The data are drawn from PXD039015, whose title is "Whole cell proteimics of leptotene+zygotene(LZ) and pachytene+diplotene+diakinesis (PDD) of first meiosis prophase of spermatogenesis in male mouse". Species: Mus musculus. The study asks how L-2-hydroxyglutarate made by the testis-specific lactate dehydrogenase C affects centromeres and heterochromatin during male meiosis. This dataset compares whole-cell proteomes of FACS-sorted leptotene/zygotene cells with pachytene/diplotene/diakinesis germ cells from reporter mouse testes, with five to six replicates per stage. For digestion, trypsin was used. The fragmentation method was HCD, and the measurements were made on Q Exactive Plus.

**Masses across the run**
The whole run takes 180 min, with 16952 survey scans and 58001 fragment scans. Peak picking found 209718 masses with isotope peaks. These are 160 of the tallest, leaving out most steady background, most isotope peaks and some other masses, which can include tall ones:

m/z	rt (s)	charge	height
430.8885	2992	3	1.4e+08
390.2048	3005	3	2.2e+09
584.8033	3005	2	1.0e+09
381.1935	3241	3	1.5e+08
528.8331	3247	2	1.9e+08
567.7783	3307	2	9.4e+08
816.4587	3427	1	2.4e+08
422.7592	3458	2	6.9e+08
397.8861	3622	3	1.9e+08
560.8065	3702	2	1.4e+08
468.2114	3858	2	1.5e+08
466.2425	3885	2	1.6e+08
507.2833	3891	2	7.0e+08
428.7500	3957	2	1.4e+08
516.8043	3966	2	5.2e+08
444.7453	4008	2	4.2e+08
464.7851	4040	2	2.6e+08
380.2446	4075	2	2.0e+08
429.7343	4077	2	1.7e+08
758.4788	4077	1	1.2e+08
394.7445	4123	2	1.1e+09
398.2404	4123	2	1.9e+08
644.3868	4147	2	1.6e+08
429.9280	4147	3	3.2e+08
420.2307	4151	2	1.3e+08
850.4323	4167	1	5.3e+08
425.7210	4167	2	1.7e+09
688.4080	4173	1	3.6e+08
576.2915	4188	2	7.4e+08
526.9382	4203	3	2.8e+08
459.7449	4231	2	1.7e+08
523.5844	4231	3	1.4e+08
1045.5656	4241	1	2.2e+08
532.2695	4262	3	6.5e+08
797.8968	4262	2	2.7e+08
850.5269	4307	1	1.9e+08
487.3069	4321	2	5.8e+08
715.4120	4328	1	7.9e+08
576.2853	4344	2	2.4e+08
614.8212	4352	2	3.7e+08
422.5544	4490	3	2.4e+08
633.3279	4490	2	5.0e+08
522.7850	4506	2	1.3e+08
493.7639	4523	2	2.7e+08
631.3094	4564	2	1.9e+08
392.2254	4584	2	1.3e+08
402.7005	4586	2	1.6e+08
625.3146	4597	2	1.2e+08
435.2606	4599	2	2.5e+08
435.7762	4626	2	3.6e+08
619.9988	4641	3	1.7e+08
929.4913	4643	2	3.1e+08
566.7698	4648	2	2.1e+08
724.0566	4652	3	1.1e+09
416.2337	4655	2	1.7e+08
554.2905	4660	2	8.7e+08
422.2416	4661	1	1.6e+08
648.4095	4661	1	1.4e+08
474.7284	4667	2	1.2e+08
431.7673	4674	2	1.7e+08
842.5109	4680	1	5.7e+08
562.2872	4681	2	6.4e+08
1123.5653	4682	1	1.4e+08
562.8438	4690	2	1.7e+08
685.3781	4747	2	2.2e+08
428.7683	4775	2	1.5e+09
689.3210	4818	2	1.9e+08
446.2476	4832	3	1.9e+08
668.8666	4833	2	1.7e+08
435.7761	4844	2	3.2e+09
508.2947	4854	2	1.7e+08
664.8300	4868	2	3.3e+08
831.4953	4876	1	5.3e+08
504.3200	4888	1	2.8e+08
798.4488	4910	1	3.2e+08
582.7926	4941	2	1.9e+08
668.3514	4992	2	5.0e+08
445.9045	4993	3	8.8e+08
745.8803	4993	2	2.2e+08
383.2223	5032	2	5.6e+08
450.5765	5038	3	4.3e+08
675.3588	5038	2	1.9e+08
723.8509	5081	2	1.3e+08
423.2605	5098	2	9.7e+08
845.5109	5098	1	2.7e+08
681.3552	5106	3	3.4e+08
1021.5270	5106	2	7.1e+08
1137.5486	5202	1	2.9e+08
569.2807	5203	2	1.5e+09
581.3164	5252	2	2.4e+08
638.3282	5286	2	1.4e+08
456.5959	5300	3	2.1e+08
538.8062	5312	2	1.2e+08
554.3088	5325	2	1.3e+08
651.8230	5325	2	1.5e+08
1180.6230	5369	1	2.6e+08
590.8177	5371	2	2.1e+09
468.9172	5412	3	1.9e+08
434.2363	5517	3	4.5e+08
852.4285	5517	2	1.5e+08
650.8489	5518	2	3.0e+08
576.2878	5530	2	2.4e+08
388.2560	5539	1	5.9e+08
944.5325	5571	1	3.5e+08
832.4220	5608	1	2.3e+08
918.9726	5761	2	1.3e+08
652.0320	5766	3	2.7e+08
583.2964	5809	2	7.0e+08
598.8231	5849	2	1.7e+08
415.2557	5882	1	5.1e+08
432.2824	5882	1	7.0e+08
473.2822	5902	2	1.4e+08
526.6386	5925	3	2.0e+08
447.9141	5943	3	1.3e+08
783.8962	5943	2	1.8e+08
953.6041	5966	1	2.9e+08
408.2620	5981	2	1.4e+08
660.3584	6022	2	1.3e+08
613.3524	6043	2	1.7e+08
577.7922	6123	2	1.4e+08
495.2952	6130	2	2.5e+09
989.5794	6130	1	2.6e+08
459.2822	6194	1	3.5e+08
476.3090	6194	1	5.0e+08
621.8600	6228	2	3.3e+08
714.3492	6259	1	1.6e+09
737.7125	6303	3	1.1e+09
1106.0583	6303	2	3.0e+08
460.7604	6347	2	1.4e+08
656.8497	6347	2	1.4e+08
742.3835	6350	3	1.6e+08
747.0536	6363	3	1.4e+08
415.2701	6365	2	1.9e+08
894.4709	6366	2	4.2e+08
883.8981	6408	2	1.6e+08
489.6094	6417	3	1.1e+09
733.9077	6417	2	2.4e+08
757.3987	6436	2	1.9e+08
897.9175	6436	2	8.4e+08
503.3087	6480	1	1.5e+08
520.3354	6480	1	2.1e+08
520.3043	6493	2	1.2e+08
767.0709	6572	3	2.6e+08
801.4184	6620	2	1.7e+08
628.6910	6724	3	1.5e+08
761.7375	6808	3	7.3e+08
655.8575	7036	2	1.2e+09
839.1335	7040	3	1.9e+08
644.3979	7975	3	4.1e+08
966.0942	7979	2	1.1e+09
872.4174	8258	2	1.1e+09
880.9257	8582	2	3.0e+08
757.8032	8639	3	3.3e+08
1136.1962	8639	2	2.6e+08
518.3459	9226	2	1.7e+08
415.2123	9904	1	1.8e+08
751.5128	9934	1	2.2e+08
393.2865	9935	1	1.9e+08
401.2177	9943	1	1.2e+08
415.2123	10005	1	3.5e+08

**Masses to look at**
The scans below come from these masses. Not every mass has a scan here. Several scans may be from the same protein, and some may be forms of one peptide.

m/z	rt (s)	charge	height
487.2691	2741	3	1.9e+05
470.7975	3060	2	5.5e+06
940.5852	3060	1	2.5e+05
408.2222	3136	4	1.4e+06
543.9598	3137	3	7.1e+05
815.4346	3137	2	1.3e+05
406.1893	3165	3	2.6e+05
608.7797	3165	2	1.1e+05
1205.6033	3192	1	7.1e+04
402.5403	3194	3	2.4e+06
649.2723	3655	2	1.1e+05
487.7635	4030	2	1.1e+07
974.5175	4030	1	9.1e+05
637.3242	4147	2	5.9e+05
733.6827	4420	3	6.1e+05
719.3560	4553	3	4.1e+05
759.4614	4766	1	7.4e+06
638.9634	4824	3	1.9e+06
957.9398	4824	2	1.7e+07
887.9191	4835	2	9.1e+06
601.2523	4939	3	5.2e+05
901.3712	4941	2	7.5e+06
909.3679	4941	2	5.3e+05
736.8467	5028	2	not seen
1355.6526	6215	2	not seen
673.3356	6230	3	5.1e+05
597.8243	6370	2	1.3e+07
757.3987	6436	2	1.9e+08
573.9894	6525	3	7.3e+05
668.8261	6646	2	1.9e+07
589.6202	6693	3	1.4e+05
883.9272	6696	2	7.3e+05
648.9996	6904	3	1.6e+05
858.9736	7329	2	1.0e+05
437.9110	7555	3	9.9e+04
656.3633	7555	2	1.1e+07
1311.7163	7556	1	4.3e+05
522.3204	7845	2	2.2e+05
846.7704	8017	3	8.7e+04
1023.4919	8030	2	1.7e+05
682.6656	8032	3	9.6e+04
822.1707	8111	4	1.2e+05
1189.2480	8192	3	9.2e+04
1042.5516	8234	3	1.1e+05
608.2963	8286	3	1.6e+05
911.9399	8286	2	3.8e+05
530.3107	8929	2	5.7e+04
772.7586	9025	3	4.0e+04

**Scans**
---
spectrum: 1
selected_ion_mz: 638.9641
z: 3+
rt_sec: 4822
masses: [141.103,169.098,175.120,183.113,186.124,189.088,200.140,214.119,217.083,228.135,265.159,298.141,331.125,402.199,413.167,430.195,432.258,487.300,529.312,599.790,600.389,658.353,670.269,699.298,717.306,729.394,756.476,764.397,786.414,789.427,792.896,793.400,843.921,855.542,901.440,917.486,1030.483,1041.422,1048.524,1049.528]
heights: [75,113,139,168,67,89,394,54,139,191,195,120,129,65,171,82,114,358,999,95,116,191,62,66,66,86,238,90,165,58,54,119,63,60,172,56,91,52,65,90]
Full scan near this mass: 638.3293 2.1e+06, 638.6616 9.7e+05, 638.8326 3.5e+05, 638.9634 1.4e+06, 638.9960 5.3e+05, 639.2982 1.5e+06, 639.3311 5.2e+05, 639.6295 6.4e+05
Call: SENVEGTPAEDGAEPGSLR
Match confidence: 0.99
Lower-ranked matches: none close
Protein: DNA topoisomerase 2-alpha (Top2a, Q01320)
Ion assignments:
141.103  internal PA-CO
169.098  internal PA
175.120  y1
186.124  internal NV-CO
189.088  a2
214.119  internal NV
217.083  b2
265.159  y5²⁺
298.141  internal PAE
331.125  b3
402.199  a4
413.167  b4-NH3
430.195  b4
432.258  y4
529.312  y5
599.790  y12²⁺
658.353  y6
699.298  b7-H2O
717.306  b7
729.394  y7
786.414  y8
901.440  y9
1030.483  y10

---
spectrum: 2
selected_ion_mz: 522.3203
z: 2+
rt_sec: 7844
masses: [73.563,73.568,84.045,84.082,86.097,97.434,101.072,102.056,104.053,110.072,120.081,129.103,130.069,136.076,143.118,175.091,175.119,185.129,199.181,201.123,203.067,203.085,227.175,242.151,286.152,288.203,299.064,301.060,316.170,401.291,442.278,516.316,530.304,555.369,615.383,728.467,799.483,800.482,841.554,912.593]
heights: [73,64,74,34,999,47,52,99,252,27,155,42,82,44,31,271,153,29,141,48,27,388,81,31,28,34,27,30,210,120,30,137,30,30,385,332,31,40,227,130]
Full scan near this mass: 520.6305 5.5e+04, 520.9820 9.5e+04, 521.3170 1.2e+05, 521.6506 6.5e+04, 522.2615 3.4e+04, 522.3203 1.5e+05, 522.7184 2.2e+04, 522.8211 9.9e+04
Call: MALLVDLLR
Match confidence: 0.99
Lower-ranked matches: none close
Protein: ATPase PAAT (Paat, Q9D2Q3)
Ion assignments:
86.097  imm. L/I
104.053  imm. M
175.091  a2
175.119  y1
185.129  internal AL
199.181  internal LL-CO
203.085  b2
227.175  internal LL
288.203  y2
316.170  b3
401.291  y3
516.316  y4
615.383  y5
728.467  y6
841.554  y7
912.593  y8

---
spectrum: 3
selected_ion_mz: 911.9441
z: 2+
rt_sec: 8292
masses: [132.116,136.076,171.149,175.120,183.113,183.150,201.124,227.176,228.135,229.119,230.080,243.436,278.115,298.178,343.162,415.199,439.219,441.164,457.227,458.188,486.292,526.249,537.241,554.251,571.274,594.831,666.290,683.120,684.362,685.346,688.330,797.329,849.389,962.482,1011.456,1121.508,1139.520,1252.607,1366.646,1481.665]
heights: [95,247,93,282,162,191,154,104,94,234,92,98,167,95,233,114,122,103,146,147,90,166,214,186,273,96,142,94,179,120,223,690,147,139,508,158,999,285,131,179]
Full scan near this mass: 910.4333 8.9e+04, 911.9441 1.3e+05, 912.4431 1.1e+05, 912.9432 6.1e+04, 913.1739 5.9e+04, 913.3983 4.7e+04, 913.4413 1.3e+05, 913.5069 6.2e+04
Call: IDLDNIQTIMESMGSR
Match confidence: 0.99
Lower-ranked matches: none close
Protein: ATPase PAAT (Paat, Q9D2Q3)
Ion assignments:
175.120  y1
201.124  a2
228.135  internal NI
229.119  b2
230.080  internal DN
343.162  internal LDN
439.219  b4-H2O
457.227  b4
458.188  internal DLDN
537.241  y5
554.251  b5-NH3
571.274  b5
666.290  y6
684.362  b6
797.329  y7
1011.456  y9
1121.508  y10-H2O
1139.520  y10
1252.607  y11
1366.646  y12
1481.665  y13

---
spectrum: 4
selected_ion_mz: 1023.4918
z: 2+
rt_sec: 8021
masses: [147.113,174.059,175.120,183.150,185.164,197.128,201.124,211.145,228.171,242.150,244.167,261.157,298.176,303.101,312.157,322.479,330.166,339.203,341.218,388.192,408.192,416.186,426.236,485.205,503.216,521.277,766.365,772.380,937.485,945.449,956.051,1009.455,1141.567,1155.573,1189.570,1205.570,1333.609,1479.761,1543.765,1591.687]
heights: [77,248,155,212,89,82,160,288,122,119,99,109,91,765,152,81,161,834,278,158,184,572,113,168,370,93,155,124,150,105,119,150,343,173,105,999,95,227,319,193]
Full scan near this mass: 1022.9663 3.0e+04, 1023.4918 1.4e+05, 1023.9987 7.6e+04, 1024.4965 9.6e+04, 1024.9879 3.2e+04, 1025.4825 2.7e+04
Call: (ac)-MELSPLQPVNENMLM(ox)NK
Match confidence: 0.99
Lower-ranked matches: none close
Protein: DNA topoisomerase 2-alpha (Top2a, Q01320)
Ion assignments:
147.113  y1
174.059  b1
183.150  internal PL-CO
197.128  internal PV
201.124  internal LS
211.145  internal PL
242.150  internal LQ
261.157  y2
298.176  internal LSP
303.101  b2
312.157  internal ELS-H2O
330.166  internal ELS
339.203  internal PLQ
388.192  a3
408.192  y3
416.186  b3
426.236  internal SPLQ
485.205  b4-H2O
503.216  b4
521.277  y4
766.365  y6
772.380  y13²⁺
945.449  y8-CH4SO
1009.455  y8
1141.567  y10-CH4SO
1205.570  y10
1479.761  y13-CH4SO
1543.765  y13

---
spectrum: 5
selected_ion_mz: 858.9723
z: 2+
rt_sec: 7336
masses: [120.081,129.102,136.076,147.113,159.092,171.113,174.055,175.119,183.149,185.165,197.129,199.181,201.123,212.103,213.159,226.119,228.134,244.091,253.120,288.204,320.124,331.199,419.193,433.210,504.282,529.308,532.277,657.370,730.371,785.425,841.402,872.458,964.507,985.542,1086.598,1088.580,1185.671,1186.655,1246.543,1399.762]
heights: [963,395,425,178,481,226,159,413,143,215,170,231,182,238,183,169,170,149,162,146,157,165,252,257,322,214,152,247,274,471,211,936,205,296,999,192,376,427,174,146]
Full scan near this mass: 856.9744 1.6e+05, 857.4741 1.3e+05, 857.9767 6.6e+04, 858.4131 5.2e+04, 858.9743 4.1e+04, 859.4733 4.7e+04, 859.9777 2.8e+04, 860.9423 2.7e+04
Call: IGFDVVTLSGAQGPLSR
Match confidence: 0.99
Lower-ranked matches: none close
Protein: Cancer-related nucleoside-triphosphatase homolog (Ntpcr, Q9CQA9)
Ion assignments:
120.081  imm. F
171.113  b2
175.119  y1
201.123  internal VT
320.124  internal GFD
419.193  internal GFDV
433.210  b4
504.282  a5
529.308  y5
532.277  b5
657.370  y6
785.425  y8
872.458  y9
985.542  y10
1086.598  y11
1185.671  y12
1399.762  y14

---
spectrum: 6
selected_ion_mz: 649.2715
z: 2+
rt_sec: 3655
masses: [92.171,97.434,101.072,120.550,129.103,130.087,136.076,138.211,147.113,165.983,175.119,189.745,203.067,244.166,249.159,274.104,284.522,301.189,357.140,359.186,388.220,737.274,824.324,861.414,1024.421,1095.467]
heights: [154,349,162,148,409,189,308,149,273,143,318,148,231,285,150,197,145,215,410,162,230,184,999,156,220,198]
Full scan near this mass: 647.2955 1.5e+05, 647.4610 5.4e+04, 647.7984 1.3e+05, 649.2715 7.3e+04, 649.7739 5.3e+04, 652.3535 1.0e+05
Call: SDATVSSDNMDR
Match confidence: 0.90
Lower-ranked matches: none close
Protein: Centrosomal protein of 295 kDa (Cep295, Q8BQ48)
Ion assignments:
175.119  y1
203.067  b2
274.104  b3
357.140  b4-H2O
737.274  y6
824.324  y7
1024.421  y9
1095.467  y10

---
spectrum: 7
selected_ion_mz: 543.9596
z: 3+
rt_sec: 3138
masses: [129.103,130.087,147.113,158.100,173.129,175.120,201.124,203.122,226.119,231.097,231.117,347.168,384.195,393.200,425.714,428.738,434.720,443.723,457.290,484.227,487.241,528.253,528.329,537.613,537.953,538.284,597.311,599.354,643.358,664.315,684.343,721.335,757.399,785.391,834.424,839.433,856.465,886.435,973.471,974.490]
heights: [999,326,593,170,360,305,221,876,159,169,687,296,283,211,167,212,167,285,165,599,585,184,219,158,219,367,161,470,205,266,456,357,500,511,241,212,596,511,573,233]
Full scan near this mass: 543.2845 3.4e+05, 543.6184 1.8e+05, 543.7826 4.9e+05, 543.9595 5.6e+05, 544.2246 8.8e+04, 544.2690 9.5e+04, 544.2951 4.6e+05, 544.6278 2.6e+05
Call: QRNEKEQELNTLK
Match confidence: 0.90
Lower-ranked matches: none close
Protein: DNA topoisomerase 2-alpha (Top2a, Q01320)
Ion assignments:
129.103  y1-H2O
130.087  y1-NH3
147.113  y1
384.195  b6-H2O²⁺
393.200  b6²⁺
528.253  b4
537.953  prec-H2O³⁺
538.284  prec-NH3³⁺
757.399  a6
785.391  b6

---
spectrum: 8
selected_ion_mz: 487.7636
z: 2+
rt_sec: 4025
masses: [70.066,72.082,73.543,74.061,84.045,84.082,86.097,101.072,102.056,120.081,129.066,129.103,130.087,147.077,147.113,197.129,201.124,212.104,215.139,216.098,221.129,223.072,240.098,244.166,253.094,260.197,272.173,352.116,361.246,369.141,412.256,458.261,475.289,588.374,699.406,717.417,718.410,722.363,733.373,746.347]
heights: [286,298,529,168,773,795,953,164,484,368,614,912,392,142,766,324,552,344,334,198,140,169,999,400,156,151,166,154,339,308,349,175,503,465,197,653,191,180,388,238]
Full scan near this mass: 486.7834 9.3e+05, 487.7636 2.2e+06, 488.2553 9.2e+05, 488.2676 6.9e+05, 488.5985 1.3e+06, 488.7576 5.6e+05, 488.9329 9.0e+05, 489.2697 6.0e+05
Call: EQELNTLK
Match confidence: 0.98
Lower-ranked matches: none close
Protein: DNA topoisomerase 2-alpha (Top2a, Q01320) (or a close relative)
Ion assignments:
74.061  imm. T
84.045  imm. E-H2O
84.082  imm. K-NH3
86.097  imm. L/I
101.072  imm. Q
102.056  a1
129.103  y1-H2O
130.087  y1-NH3
147.113  y1
197.129  internal TL-H2O
215.139  internal TL
216.098  internal NT
240.098  b2-H2O
260.197  y2
361.246  y3
369.141  b3-H2O
458.261  y4-NH3
475.289  y4
588.374  y5
699.406  y6-H2O
717.417  y6

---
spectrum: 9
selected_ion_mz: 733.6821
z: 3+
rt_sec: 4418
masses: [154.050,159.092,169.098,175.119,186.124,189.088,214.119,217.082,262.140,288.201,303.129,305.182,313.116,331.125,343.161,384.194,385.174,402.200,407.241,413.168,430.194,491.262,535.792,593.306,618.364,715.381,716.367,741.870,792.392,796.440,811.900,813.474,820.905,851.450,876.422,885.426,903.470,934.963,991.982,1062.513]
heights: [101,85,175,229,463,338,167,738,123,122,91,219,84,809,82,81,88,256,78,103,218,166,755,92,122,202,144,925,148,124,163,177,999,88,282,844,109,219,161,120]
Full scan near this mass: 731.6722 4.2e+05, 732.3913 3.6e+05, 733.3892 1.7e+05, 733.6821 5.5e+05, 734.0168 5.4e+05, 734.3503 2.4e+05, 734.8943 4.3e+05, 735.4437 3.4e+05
Compared with scan 1, the neutral mass is about 284.15 Da heavier. The peaks in common include scan 1's b2, b3, b4 and y1. Moved by the same mass, divided by the ion's charge: scan 1's y5 to 813.474 (y7 here), y5²⁺ to 407.241 (y7²⁺ here), y12²⁺ to 741.870 (y14²⁺ here).
Call: SENVEGTPAEDGAEPGSLRQR
Match confidence: 0.99
Lower-ranked matches: none close
Protein: DNA topoisomerase 2-alpha (Top2a, Q01320)
Ion assignments:
169.098  internal PA
175.119  y1
186.124  internal NV-CO
189.088  a2
214.119  internal NV
217.082  b2
303.129  a3
313.116  b3-H2O
331.125  b3
343.161  internal ENV
385.174  internal EGTP
402.200  a4
407.241  y7²⁺
413.168  b4-NH3
430.194  b4
535.792  y10²⁺
593.306  y11²⁺
741.870  y14²⁺
792.392  y15²⁺
796.440  y7-NH3
811.900  y16-H2O²⁺
813.474  y7
820.905  y16²⁺
876.422  y17-H2O²⁺
885.426  y17²⁺
934.963  y18²⁺
991.982  y19²⁺

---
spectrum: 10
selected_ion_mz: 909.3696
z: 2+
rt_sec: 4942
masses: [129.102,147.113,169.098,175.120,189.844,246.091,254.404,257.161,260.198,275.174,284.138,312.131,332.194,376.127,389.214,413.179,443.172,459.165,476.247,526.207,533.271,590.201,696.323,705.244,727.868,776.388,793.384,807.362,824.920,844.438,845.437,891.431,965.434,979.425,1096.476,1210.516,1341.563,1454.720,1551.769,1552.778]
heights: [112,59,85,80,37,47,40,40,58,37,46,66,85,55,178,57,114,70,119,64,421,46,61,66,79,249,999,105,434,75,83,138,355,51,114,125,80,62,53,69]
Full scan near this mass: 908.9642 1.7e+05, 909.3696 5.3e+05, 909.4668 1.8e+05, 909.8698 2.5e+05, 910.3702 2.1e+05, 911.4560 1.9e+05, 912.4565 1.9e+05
Call: M(ox)GGGGTMNMGDPYGSGGQK
Match confidence: 0.80
Lower-ranked matches: MGGGGTM(ox)NMGDPYGSGGQK (confidence 0.15)
Protein: Splicing factor, proline- and glutamine-rich (Sfpq, Q8VIJ6)
Ion assignments for the leading candidate:
129.102  y1-H2O
147.113  y1
246.091  internal MN
257.161  y2-H2O
275.174  y2
312.131  b5-CH4SO
332.194  y3
376.127  b5
389.214  y4
413.179  b6-CH4SO
459.165  b6-H2O
476.247  y5
533.271  y6
590.201  b7-H2O
696.323  y7
705.244  b8-NH3
793.384  y8
965.434  y10
1096.476  y11
1210.516  y12
1341.563  y13

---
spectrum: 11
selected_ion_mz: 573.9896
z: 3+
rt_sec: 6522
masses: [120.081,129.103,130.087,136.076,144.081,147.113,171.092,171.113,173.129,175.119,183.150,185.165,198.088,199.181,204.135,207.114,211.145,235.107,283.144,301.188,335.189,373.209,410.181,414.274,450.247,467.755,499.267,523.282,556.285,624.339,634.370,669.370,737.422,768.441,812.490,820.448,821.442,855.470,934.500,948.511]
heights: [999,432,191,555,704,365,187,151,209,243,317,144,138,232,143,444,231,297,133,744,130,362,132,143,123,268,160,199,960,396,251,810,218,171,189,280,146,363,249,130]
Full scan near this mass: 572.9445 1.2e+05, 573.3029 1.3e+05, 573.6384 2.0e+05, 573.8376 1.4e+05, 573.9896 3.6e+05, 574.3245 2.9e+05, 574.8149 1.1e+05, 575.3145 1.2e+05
Call: LPIGDQLQSVLGSAGHK
Match confidence: 0.99
Lower-ranked matches: none close
Protein: ATPase PAAT (Paat, Q9D2Q3)
Ion assignments:
129.103  y1-H2O
130.087  y1-NH3
147.113  y1
183.150  a2
211.145  b2
335.189  y7²⁺
499.267  y5
556.285  y6
624.339  b6
669.370  y7
737.422  b7
768.441  y8
855.470  y9
934.500  b9-H2O

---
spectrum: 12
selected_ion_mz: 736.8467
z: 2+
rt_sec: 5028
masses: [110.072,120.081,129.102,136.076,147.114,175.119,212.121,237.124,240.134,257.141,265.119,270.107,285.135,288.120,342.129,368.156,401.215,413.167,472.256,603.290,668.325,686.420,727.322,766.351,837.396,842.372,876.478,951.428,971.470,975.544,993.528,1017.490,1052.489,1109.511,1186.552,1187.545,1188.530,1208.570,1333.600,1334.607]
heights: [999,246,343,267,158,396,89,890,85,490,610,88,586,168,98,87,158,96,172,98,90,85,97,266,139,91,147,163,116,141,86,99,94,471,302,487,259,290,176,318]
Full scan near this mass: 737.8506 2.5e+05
Call: TYVGTNAYMAPER
Match confidence: 0.99
Lower-ranked matches: none close
Protein: Dual specificity mitogen-activated protein kinase kinase 5 (Map2k5, Q9WVS7)
Ion assignments:
136.076  imm. Y
175.119  y1
237.124  a2
265.119  b2
401.215  y3
472.256  y4
603.290  y5
766.351  y6
837.396  y7
951.428  y8
1052.489  y9
1109.511  y10
1208.570  y11

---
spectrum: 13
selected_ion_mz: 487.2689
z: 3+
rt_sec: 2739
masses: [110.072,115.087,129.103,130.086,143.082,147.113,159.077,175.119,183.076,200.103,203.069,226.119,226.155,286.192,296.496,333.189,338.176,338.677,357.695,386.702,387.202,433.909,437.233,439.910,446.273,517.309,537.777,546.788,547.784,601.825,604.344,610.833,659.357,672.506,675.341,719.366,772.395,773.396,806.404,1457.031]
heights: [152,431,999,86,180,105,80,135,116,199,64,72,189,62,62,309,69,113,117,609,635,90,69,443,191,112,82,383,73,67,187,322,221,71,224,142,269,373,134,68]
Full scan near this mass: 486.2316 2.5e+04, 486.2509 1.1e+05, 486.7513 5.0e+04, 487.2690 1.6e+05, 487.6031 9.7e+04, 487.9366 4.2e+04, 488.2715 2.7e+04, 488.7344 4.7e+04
Call: AAPKGTKSDSALSAR
Match confidence: 0.99
Lower-ranked matches: none close
Protein: DNA topoisomerase 2-alpha (Top2a, Q01320)
Ion assignments:
115.087  a2
143.082  b2
175.119  y1
333.189  y3
439.910  y13³⁺
446.273  y4
517.309  y5
537.777  y11-H2O²⁺
546.788  y11²⁺
601.825  y12-H2O²⁺
604.344  y6
610.833  y12²⁺
659.357  y13²⁺
719.366  y7
806.404  y8

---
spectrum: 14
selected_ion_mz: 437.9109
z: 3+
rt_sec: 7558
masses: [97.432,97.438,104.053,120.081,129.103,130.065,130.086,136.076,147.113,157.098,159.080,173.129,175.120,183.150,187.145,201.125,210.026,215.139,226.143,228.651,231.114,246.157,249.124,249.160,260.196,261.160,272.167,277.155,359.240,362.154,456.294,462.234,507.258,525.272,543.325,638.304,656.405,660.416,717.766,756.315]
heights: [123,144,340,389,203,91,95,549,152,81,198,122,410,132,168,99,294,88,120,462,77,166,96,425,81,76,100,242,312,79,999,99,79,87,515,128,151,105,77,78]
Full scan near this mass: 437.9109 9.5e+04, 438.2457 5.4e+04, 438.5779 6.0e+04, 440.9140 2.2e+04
Call: YIFTMLSPLAR
Match confidence: 0.99
Lower-ranked matches: none close
Protein: DNA topoisomerase 2-alpha (Top2a, Q01320)
Ion assignments:
104.053  imm. M
120.081  imm. F
136.076  imm. Y
173.129  internal LS-CO
175.120  y1
201.125  internal LS
228.651  y4²⁺
231.114  internal FT-H2O
246.157  y2
249.124  internal FT
249.160  a2
261.160  internal IF
272.167  y5²⁺
277.155  b2
359.240  y3
456.294  y4
507.258  b4-H2O
525.272  b4
543.325  y5
638.304  b5-H2O
656.405  y6

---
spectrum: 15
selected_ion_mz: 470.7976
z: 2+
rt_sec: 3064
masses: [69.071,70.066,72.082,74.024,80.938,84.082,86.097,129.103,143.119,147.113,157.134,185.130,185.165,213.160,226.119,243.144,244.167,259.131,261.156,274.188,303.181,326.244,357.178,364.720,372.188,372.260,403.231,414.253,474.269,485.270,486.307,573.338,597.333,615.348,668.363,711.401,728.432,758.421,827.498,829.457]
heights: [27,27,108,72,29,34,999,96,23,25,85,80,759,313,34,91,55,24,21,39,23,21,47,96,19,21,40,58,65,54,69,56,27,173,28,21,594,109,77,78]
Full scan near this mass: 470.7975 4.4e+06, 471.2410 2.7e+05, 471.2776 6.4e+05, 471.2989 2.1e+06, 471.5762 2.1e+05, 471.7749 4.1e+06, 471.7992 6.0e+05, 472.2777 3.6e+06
Call: IVIENKPK
Match confidence: 0.99
Lower-ranked matches: none close
Protein: DNA topoisomerase 2-alpha (Top2a, Q01320)
Ion assignments:
70.066  imm. P
72.082  imm. V
84.082  imm. K-NH3
86.097  imm. L/I
129.103  y1-H2O
147.113  y1
185.165  a2
213.160  b2
243.144  internal NK
244.167  y2
326.244  b3
357.178  internal IEN
364.720  y6²⁺
372.188  internal ENK
372.260  y3
414.253  y7²⁺
485.270  internal IENK
486.307  y4
597.333  y5-H2O
615.348  y5
711.401  y6-NH3
728.432  y6
827.498  y7
Probable second peptide in the scan: IAGQVAAANK (2+, m/z 471.77): b2 185.130, y2 261.156, y4 403.231, y5 474.269, y6 573.338, y8 758.421, y9 829.457

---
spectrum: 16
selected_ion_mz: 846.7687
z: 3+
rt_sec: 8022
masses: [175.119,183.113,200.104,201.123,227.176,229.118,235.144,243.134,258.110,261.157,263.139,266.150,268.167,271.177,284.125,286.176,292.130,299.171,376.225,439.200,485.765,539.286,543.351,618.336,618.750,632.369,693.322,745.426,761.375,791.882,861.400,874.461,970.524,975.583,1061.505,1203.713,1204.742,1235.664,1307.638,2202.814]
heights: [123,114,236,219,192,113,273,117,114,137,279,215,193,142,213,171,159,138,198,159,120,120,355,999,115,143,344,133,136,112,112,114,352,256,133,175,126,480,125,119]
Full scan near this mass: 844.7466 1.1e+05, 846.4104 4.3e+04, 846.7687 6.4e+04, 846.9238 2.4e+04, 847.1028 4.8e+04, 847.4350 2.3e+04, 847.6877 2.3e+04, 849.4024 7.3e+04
Call: AQDLDFEQLLEPPAPSQDPVSLK picked at isotope +1
Match confidence: 0.60
Lower-ranked matches: anything else (confidence 0.40)
Protein: ATPase PAAT (Paat, Q9D2Q3), if the peptide is right
Ion assignments:
200.104  b2
266.150  internal PPA
485.765  y9²⁺
543.351  y5
618.336  y12²⁺
970.524  y9
1235.664  y12

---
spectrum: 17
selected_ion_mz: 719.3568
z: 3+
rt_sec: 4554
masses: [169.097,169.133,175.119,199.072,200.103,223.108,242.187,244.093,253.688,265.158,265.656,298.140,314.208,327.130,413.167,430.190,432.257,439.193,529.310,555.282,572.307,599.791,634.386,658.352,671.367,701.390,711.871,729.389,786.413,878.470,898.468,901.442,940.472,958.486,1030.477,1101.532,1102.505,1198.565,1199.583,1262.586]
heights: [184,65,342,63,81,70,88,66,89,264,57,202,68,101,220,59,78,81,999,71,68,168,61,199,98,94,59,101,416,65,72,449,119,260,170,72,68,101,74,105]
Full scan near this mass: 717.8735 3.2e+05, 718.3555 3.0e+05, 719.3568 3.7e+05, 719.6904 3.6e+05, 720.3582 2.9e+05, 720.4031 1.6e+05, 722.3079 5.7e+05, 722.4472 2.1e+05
Against scan 1, the neutral mass is about 241.18 Da heavier. The peaks in common include that scan's y5, y5²⁺, y6, y7, y8, y9, y10 and y12²⁺. Shifted by that mass: scan 1's b3 to 572.307 (b5 here), b4 to 671.367 (b6 here), b7 to 958.486 (b9 here).
Call: IKSENVEGTPAEDGAEPGSLR
Match confidence: 0.99
Lower-ranked matches: none close
Protein: DNA topoisomerase 2-alpha (Top2a, Q01320)
Ion assignments:
169.097  internal PA
175.119  y1
242.187  b2
244.093  internal EN
265.158  y5²⁺
298.140  internal PAE
413.167  internal PAED
432.257  y4
529.310  y5
555.282  b5-NH3
572.307  b5
599.791  y12²⁺
658.352  y6
671.367  b6
729.389  y7
786.413  y8
901.442  y9
940.472  b9-H2O
958.486  b9
1030.477  y10
1198.565  y12

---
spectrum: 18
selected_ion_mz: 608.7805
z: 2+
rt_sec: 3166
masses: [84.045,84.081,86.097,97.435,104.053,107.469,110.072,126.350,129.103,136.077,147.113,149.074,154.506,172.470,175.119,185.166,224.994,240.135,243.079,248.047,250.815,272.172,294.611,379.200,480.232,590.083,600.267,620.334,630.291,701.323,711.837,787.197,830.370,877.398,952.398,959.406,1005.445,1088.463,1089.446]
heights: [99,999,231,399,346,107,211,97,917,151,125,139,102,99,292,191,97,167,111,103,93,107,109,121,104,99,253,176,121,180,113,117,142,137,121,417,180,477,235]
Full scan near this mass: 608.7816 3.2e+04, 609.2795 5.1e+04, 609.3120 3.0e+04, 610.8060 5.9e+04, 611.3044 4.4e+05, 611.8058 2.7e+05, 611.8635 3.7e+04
Call: KEEEAYYER
Match confidence: 0.99
Lower-ranked matches: none close
Protein: Pre-mRNA-splicing factor 18 (Prpf18, Q8BM39)
Ion assignments:
84.045  imm. E-H2O
84.081  imm. K-NH3
136.077  imm. Y
175.119  y1
240.135  b2-H2O
600.267  prec-NH3²⁺
630.291  y4
701.323  y5
830.370  y6
959.406  y7
1088.463  y8

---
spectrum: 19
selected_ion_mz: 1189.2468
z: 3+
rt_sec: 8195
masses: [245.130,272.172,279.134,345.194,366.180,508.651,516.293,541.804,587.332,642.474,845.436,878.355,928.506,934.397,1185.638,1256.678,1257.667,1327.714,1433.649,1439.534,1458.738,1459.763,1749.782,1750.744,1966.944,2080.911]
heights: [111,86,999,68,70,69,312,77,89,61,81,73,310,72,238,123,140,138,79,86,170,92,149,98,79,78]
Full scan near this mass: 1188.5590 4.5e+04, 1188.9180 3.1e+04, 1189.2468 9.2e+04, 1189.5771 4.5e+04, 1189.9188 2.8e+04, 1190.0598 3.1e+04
Call: LDGGPVMNAGHPMGVNSDPFLMAAGSLGGNLAPFPR picked at isotope +1
Match confidence: 0.70
Lower-ranked matches: LDGGPVMNAGHPMGVN(deam)SDPFLMAAGSLGGNLAPFPR (confidence 0.10); LDGGPVMN(deam)AGHPMGVNSDPFLMAAGSLGGNLAPFPR (confidence 0.10)
Protein: Decreased expression in renal and prostate cancer protein (Derpc, P0CG14)
Ion assignments for the leading candidate:
245.130  internal PF
272.172  y2
516.293  y4
587.332  y5
928.506  y9
1185.638  y12
1256.678  y13
1327.714  y14
1458.738  y15
1749.782  b18

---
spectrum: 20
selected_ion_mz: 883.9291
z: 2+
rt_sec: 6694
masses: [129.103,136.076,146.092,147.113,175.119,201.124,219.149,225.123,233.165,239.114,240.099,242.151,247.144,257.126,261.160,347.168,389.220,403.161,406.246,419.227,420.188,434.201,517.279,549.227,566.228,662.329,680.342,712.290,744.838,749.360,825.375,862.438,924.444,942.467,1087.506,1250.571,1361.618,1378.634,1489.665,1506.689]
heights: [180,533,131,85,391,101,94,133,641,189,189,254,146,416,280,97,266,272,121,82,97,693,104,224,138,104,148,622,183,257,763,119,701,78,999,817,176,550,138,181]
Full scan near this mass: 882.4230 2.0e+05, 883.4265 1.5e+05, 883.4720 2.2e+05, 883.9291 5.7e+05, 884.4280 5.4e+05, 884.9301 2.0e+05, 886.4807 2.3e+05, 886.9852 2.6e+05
Call: FLQQYYVIYDSGDR
Match confidence: 0.99
Lower-ranked matches: none close
Protein: Nuclear RNA export factor 1 (Nxf1, Q99JX7)
Ion assignments:
136.076  imm. Y
175.119  y1
233.165  a2
242.151  internal LQ
257.126  internal QQ
261.160  b2
347.168  y3
389.220  b3
420.188  internal QQY
434.201  y4
517.279  b4
549.227  y5
662.329  b5-H2O
680.342  b5
712.290  y6
744.838  y12-H2O²⁺
825.375  y7
924.444  y8
942.467  b7
1087.506  y9
1250.571  y10
1378.634  y11
1489.665  y12-NH3
1506.689  y12

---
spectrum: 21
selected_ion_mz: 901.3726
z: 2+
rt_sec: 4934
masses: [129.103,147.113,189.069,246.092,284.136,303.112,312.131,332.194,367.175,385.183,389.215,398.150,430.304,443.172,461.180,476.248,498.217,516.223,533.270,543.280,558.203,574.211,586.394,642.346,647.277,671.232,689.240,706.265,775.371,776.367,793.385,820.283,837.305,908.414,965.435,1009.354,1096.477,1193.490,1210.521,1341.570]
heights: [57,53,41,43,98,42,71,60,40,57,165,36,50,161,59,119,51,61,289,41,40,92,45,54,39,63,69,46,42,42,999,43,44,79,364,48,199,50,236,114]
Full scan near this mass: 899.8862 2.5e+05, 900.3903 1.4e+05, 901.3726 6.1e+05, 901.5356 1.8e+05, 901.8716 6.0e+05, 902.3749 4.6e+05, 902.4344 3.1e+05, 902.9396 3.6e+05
Call: MGGGGTMNMGDPYGSGGQK
Match confidence: 0.99
Lower-ranked matches: none close
Protein: Splicing factor, proline- and glutamine-rich (Sfpq, Q8VIJ6)
Ion assignments:
129.103  y1-H2O
147.113  y1
189.069  b2
246.092  b3
303.112  b4
332.194  y3
389.215  y4
443.172  b6-H2O
461.180  b6
476.248  y5
533.270  y6
574.211  b7-H2O
689.240  b8-NH3
706.265  b8
775.371  y8-H2O
776.367  y8-NH3
793.385  y8
820.283  b9-NH3
837.305  b9
908.414  y9
965.435  y10
1009.354  b11
1096.477  y11
1193.490  y12-NH3
1210.521  y12
1341.570  y13

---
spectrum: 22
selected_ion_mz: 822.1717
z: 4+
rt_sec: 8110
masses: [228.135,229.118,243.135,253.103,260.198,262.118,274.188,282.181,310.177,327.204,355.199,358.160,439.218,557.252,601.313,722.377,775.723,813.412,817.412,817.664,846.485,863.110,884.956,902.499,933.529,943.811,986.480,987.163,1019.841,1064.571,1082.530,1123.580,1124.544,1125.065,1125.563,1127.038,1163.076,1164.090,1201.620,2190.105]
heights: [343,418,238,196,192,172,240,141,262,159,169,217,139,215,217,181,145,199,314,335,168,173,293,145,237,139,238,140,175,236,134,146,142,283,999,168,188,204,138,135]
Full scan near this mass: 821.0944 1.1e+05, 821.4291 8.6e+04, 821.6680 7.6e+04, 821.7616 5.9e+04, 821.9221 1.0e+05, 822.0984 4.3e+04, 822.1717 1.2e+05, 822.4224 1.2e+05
Call: QVVEEIFNPEKSDPIDIEHMSSGLTDLLK picked at isotope +2
Match confidence: 0.85
Lower-ranked matches: anything else (confidence 0.15)
Protein: Sec1 family domain-containing protein 2 (Scfd2, Q8BTY8)
Ion assignments:
228.135  b2
260.198  y2
310.177  b3-NH3
327.204  b3
355.199  internal PEK
358.160  internal VEE
439.218  b4-NH3
557.252  internal PEKSD
601.313  y11²⁺
722.377  y13²⁺
775.723  y21³⁺
817.412  prec-NH3⁴⁺
817.664  prec-NH3⁴⁺ iso1
846.485  y8
884.956  y16²⁺
933.529  y9
986.480  y26³⁺
1064.571  y10
1163.076  y21²⁺
1201.620  y11

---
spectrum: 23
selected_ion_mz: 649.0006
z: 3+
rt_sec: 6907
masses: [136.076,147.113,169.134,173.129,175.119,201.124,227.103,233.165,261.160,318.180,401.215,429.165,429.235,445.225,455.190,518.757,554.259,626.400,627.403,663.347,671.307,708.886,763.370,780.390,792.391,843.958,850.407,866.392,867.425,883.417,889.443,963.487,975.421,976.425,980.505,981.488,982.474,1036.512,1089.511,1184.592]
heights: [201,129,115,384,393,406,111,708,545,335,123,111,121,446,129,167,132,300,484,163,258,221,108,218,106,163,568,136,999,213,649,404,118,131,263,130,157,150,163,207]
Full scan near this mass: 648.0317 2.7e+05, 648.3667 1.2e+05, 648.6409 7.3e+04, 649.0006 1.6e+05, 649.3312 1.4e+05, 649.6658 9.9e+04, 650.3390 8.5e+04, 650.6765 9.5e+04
Call: VTIDPENNVISIW(diox)NNGK
Match confidence: 0.85
Lower-ranked matches: anything else (confidence 0.15)
Protein: DNA topoisomerase 2-alpha (Top2a, Q01320)
Ion assignments:
147.113  y1
173.129  a2
201.124  b2
318.180  y3
429.235  b4
455.190  internal PENN
554.259  internal PENNV
763.370  y6
850.407  y7
866.392  b8-NH3
883.417  b8
963.487  y8

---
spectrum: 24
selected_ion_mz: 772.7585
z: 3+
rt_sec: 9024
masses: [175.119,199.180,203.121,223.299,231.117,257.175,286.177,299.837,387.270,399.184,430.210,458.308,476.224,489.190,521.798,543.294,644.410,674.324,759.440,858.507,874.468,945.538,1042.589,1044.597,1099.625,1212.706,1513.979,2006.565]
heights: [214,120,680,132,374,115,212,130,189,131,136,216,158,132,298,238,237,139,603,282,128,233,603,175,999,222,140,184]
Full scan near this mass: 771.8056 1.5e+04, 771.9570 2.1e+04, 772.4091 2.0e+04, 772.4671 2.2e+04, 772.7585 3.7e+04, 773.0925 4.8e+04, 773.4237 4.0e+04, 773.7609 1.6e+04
Call: VMPFANLMSLLGPSVDSVAVLR
Match confidence: 0.99
Lower-ranked matches: none close
Protein: DNA-directed RNA polymerase III subunit RPC5 (Polr3e, Q9CZT4)
Ion assignments:
175.119  y1
203.121  a2
231.117  b2
387.270  y3
430.210  internal PFAN
458.308  y4
521.798  y10²⁺
543.294  internal PFANL
644.410  y6
759.440  y7
858.507  y8
945.538  y9
1042.589  y10
1099.625  y11
1212.706  y12

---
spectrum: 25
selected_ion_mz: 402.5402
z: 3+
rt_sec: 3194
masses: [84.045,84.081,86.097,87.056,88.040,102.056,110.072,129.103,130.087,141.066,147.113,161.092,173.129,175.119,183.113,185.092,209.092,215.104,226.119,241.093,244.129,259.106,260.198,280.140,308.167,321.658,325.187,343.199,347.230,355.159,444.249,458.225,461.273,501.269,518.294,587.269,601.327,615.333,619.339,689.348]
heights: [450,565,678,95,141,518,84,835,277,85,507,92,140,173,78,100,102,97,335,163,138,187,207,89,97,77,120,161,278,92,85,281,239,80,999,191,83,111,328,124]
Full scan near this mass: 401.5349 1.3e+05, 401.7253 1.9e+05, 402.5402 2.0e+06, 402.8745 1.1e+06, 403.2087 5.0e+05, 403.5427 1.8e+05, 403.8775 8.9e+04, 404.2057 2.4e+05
Call: DKVDETGNSLK
Match confidence: 0.99
Lower-ranked matches: none close
Protein: DNA topoisomerase 2-alpha (Top2a, Q01320)
Ion assignments:
84.045  imm. E-H2O
84.081  imm. K-NH3
86.097  imm. L/I
87.056  imm. N
88.040  a1
102.056  imm. E
129.103  y1-H2O
130.087  y1-NH3
147.113  y1
215.104  internal VD
226.119  b2-H2O
241.093  internal GNS-H2O
244.129  b2
259.106  internal GNS
260.198  y2
325.187  b3-H2O
343.199  b3
347.230  y3
444.249  y4-NH3
458.225  b4
461.273  y4
501.269  y5-NH3
518.294  y5
587.269  b5
601.327  y6-H2O
619.339  y6

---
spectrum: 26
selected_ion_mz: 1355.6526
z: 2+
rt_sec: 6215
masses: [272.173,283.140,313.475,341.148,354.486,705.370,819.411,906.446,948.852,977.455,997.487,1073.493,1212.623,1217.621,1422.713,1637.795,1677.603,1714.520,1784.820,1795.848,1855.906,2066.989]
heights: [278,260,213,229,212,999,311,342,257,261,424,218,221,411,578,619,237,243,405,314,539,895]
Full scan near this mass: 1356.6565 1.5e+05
Call: GTGSGGLNPNAFSQSSGTLASNPGTFQR
Match confidence: 0.90
Lower-ranked matches: none close
Protein: Decreased expression in renal and prostate cancer protein (Derpc, P0CG14)
Ion assignments:
283.140  internal PNA
705.370  y6
819.411  y7
906.446  y8
1073.493  b12
1422.713  y14
1637.795  y16
1855.906  y18
2066.989  y20

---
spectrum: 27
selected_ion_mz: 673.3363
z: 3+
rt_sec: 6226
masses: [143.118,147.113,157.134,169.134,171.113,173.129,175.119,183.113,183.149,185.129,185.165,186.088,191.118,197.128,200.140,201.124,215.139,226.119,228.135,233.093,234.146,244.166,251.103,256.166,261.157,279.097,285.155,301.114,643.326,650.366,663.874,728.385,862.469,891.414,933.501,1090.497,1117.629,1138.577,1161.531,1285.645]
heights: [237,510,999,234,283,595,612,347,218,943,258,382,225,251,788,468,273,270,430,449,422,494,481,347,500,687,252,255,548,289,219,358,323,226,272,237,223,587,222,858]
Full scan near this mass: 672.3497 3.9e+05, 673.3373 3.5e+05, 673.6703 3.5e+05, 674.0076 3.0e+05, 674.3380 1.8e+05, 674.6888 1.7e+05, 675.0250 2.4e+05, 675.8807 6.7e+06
Call: YDGQVAVFGSDFQEKLSK
Match confidence: 0.90
Lower-ranked matches: none close
Protein: Ubiquitin-like modifier-activating enzyme 1 (Uba1, Q02053)
Ion assignments:
147.113  y1
234.146  y2
251.103  a2
279.097  b2
285.155  internal GQV
301.114  internal DGQ
643.326  y11²⁺
728.385  y13²⁺
862.469  y7-NH3
1138.577  y10
1285.645  y11

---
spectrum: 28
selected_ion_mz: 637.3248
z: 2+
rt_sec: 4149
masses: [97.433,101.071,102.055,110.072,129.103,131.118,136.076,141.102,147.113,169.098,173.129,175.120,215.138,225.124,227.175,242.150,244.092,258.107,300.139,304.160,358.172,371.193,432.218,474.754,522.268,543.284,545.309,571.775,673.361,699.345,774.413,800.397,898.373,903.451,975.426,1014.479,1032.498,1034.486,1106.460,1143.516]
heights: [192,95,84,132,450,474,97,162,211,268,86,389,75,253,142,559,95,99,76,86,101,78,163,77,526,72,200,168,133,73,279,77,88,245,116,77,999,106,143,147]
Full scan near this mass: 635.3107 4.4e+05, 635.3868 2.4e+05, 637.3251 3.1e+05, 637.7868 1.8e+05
Call: LQEETQLQER
Match confidence: 0.99
Lower-ranked matches: none close
Protein: Transmembrane and coiled-coil domain-containing protein 6 (Tmco6, Q8BQX5)
Ion assignments:
101.071  imm. Q
102.055  imm. E
175.120  y1
225.124  b2-NH3
242.150  b2
258.107  internal QE
304.160  y2
371.193  b3
432.218  y3
545.309  y4
571.775  y9-H2O²⁺
673.361  y5
774.413  y6
903.451  y7
1014.479  y8-H2O
1032.498  y8
1143.516  y9-NH3

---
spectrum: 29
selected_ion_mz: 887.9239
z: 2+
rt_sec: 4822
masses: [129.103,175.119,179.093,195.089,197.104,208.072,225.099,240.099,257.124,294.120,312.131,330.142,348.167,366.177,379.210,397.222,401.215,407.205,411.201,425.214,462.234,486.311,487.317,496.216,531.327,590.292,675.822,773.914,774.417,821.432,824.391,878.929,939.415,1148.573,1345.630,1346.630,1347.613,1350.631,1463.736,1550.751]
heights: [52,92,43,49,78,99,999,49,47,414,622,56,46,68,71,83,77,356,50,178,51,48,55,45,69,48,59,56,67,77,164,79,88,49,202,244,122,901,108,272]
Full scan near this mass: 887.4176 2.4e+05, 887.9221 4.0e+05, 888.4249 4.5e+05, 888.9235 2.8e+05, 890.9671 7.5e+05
Call: SHSLPNSLDYAQASER
Match confidence: 0.99
Lower-ranked matches: none close
Protein: Regulator of microtubule dynamics protein 3 (Rmdn3, Q3UJU9)
Ion assignments:
175.119  y1
197.104  a2
225.099  b2
294.120  b3-H2O
312.131  b3
397.222  a4
407.205  b4-H2O
425.214  b4
462.234  y4
590.292  y5
675.822  y12²⁺
824.391  y7
878.929  prec-H2O²⁺
939.415  y8
1350.631  y12
1550.751  y14

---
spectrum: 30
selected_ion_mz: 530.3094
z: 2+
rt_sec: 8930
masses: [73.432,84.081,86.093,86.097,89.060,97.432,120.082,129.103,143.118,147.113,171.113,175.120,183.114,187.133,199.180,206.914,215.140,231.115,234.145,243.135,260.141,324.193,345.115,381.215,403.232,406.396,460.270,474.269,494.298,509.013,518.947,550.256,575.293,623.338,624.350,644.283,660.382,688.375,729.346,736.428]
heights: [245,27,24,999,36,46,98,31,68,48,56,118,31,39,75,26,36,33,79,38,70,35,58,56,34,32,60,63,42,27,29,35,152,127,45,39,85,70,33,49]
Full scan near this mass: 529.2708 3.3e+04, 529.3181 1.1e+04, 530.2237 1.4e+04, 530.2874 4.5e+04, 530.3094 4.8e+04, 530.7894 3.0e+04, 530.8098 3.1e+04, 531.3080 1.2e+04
Call: (pyro)-QVLLEIFSK
Match confidence: 0.99
Lower-ranked matches: none close
Protein: DNA-directed RNA polymerase III subunit RPC5 (Polr3e, Q9CZT4)
Ion assignments:
84.081  imm. K-NH3
86.097  imm. L/I
120.082  imm. F
129.103  y1-H2O
147.113  y1
183.114  a2
215.140  internal LE-CO
234.145  y2
243.135  internal LE
324.193  b3
381.215  y3
494.298  y4
623.338  y5
736.428  y6

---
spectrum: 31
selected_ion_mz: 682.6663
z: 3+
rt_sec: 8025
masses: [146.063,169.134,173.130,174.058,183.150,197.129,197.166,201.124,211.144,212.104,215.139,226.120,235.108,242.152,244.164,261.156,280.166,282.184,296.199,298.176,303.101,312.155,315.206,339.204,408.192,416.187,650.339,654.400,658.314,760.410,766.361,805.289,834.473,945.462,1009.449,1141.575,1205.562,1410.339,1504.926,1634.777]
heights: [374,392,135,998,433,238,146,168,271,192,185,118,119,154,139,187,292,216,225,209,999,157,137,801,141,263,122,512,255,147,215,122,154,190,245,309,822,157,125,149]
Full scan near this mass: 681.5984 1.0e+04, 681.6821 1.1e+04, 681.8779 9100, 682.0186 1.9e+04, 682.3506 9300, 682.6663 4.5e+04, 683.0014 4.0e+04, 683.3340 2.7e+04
The same neutral mass as scan 4, in a different charge state and at about the same time. Recurring here: scan 4's b1, b2, b3, y2, y3, y6, y8 and y10.
Call: (ac)-MELSPLQPVNENMLM(ox)NK
Match confidence: 0.98
Lower-ranked matches: none close
Protein: DNA topoisomerase 2-alpha (Top2a, Q01320)
Ion assignments:
146.063  a1
169.134  internal PV-CO
173.130  internal LS-CO
174.058  b1
183.150  internal PL-CO
197.129  internal PV
201.124  internal LS
211.144  internal PL
226.120  internal QP
242.152  internal LQ
261.156  y2
280.166  internal LSP-H2O
298.176  internal LSP
303.101  b2
339.204  internal PLQ
408.192  y3
416.187  b3
658.314  y11-H2O²⁺
766.361  y6
1009.449  y8
1141.575  y10-CH4SO
1205.562  y10

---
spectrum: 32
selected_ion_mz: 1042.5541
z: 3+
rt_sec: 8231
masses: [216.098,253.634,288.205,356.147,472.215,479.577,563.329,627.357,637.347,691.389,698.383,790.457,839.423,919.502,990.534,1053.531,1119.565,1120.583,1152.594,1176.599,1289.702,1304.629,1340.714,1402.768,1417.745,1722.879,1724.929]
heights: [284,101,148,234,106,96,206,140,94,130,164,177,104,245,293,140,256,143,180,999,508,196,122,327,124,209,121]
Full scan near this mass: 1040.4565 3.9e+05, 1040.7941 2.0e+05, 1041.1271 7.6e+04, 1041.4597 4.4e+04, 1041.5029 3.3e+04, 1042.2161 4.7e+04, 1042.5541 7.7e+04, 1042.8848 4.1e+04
Call: LLREDAPEEVGGQSAAVLLGEAEVQQFLR picked at isotope +1
Match confidence: 0.99
Lower-ranked matches: none close
Protein: Transmembrane and coiled-coil domain-containing protein 6 (Tmco6, Q8BQX5)
Ion assignments:
216.098  internal QS
288.205  y2
356.147  internal PEE
472.215  internal REDA
563.329  y4
627.357  b5
691.389  y5
698.383  b6
790.457  y6
919.502  y7
990.534  y8
1053.531  b9
1119.565  y9
1152.594  b10
1176.599  y10
1289.702  y11
1402.768  y12
1722.879  b17

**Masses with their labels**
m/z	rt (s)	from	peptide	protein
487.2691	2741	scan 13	AAPKGTKSDSALSAR	Top2a
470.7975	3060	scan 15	IVIENKPK	Top2a
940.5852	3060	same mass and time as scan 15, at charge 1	IVIENKPK	Top2a
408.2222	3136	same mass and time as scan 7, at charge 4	QRNEKEQELNTLK	Top2a
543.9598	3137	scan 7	QRNEKEQELNTLK	Top2a
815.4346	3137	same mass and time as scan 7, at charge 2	QRNEKEQELNTLK	Top2a
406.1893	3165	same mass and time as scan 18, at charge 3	KEEEAYYER	Prpf18
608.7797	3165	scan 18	KEEEAYYER	Prpf18
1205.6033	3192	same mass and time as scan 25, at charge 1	DKVDETGNSLK	Top2a
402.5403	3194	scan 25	DKVDETGNSLK	Top2a
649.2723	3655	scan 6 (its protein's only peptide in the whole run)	SDATVSSDNMDR	Cep295 (rests on one peptide)
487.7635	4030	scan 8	EQELNTLK	Top2a (or a close relative)
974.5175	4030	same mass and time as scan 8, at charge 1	EQELNTLK	Top2a (or a close relative)
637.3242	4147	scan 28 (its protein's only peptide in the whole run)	LQEETQLQER	Tmco6 (rests on one peptide)
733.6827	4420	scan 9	SENVEGTPAEDGAEPGSLRQR	Top2a
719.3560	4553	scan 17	IKSENVEGTPAEDGAEPGSLR	Top2a
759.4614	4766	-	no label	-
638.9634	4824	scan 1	SENVEGTPAEDGAEPGSLR	Top2a
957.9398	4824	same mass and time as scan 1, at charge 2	SENVEGTPAEDGAEPGSLR	Top2a
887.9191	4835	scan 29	SHSLPNSLDYAQASER	Rmdn3
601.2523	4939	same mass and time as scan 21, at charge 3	MGGGGTMNMGDPYGSGGQK	Sfpq
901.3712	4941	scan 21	MGGGGTMNMGDPYGSGGQK	Sfpq
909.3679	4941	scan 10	M(ox)GGGGTMNMGDPYGSGGQK (site uncertain)	Sfpq
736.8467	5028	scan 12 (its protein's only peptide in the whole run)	TYVGTNAYMAPER	Map2k5 (rests on one peptide)
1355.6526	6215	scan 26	GTGSGGLNPNAFSQSSGTLASNPGTFQR	Derpc
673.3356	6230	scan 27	YDGQVAVFGSDFQEKLSK	Uba1
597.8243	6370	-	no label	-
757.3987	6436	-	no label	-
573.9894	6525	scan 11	LPIGDQLQSVLGSAGHK	Paat
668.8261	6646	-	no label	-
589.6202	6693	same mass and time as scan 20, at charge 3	FLQQYYVIYDSGDR	Nxf1
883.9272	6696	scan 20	FLQQYYVIYDSGDR	Nxf1
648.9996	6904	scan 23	VTIDPENNVISIW(diox)NNGK	Top2a
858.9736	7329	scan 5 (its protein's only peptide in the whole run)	IGFDVVTLSGAQGPLSR	Ntpcr (rests on one peptide)
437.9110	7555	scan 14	YIFTMLSPLAR	Top2a
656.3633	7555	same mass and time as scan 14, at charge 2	YIFTMLSPLAR	Top2a
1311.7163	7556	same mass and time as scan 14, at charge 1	YIFTMLSPLAR	Top2a
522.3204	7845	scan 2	MALLVDLLR	Paat
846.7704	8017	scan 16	AQDLDFEQLLEPPAPSQDPVSLK picked at isotope +1 (uncertain)	Paat, if the peptide is right
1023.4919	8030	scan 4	(ac)-MELSPLQPVNENMLM(ox)NK	Top2a
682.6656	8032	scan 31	(ac)-MELSPLQPVNENMLM(ox)NK	Top2a
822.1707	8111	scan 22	QVVEEIFNPEKSDPIDIEHMSSGLTDLLK picked at isotope +2	Scfd2
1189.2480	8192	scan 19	LDGGPVMNAGHPMGVNSDPFLMAAGSLGGNLAPFPR picked at isotope +1 (uncertain)	Derpc
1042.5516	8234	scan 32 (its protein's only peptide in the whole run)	LLREDAPEEVGGQSAAVLLGEAEVQQFLR picked at isotope +1	Tmco6 (rests on one peptide)
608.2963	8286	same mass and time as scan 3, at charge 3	IDLDNIQTIMESMGSR	Paat
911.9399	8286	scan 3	IDLDNIQTIMESMGSR	Paat
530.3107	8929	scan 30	(pyro)-QVLLEIFSK	Polr3e
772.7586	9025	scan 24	VMPFANLMSLLGPSVDSVAVLR	Polr3e

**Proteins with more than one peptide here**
- Scans 1, 4, 7, 8, 9, 13, 14, 15, 17, 23, 25 and 31: 11 peptides of DNA topoisomerase 2-alpha (Top2a, Q01320). These scans cover residues 1-17, 106-122, 276-286, 804-814, 1062-1069, 1144-1156, 1237-1259 and 1432-1446 of its 1528 residues. 1 of the peptides could also come from a close relative.
- Scans 2, 3 and 11: 3 peptides of ATPase PAAT (Paat, Q9D2Q3). These scans cover residues 184-199, 219-235 and 411-419 of its 444 residues. Scan 16 may belong here too.
- Scans 19 and 26: 2 peptides of Decreased expression in renal and prostate cancer protein (Derpc, P0CG14). These scans cover residues 26-61 and 369-396 of its 533 residues.
- Scans 24 and 30: 2 peptides of DNA-directed RNA polymerase III subunit RPC5 (Polr3e, Q9CZT4). These scans cover residues 291-312 and 653-661 of its 710 residues.
- Scans 28 and 32: 2 peptides of Transmembrane and coiled-coil domain-containing protein 6 (Tmco6, Q8BQX5). These scans cover residues 44-72 and 473-482 of its 494 residues.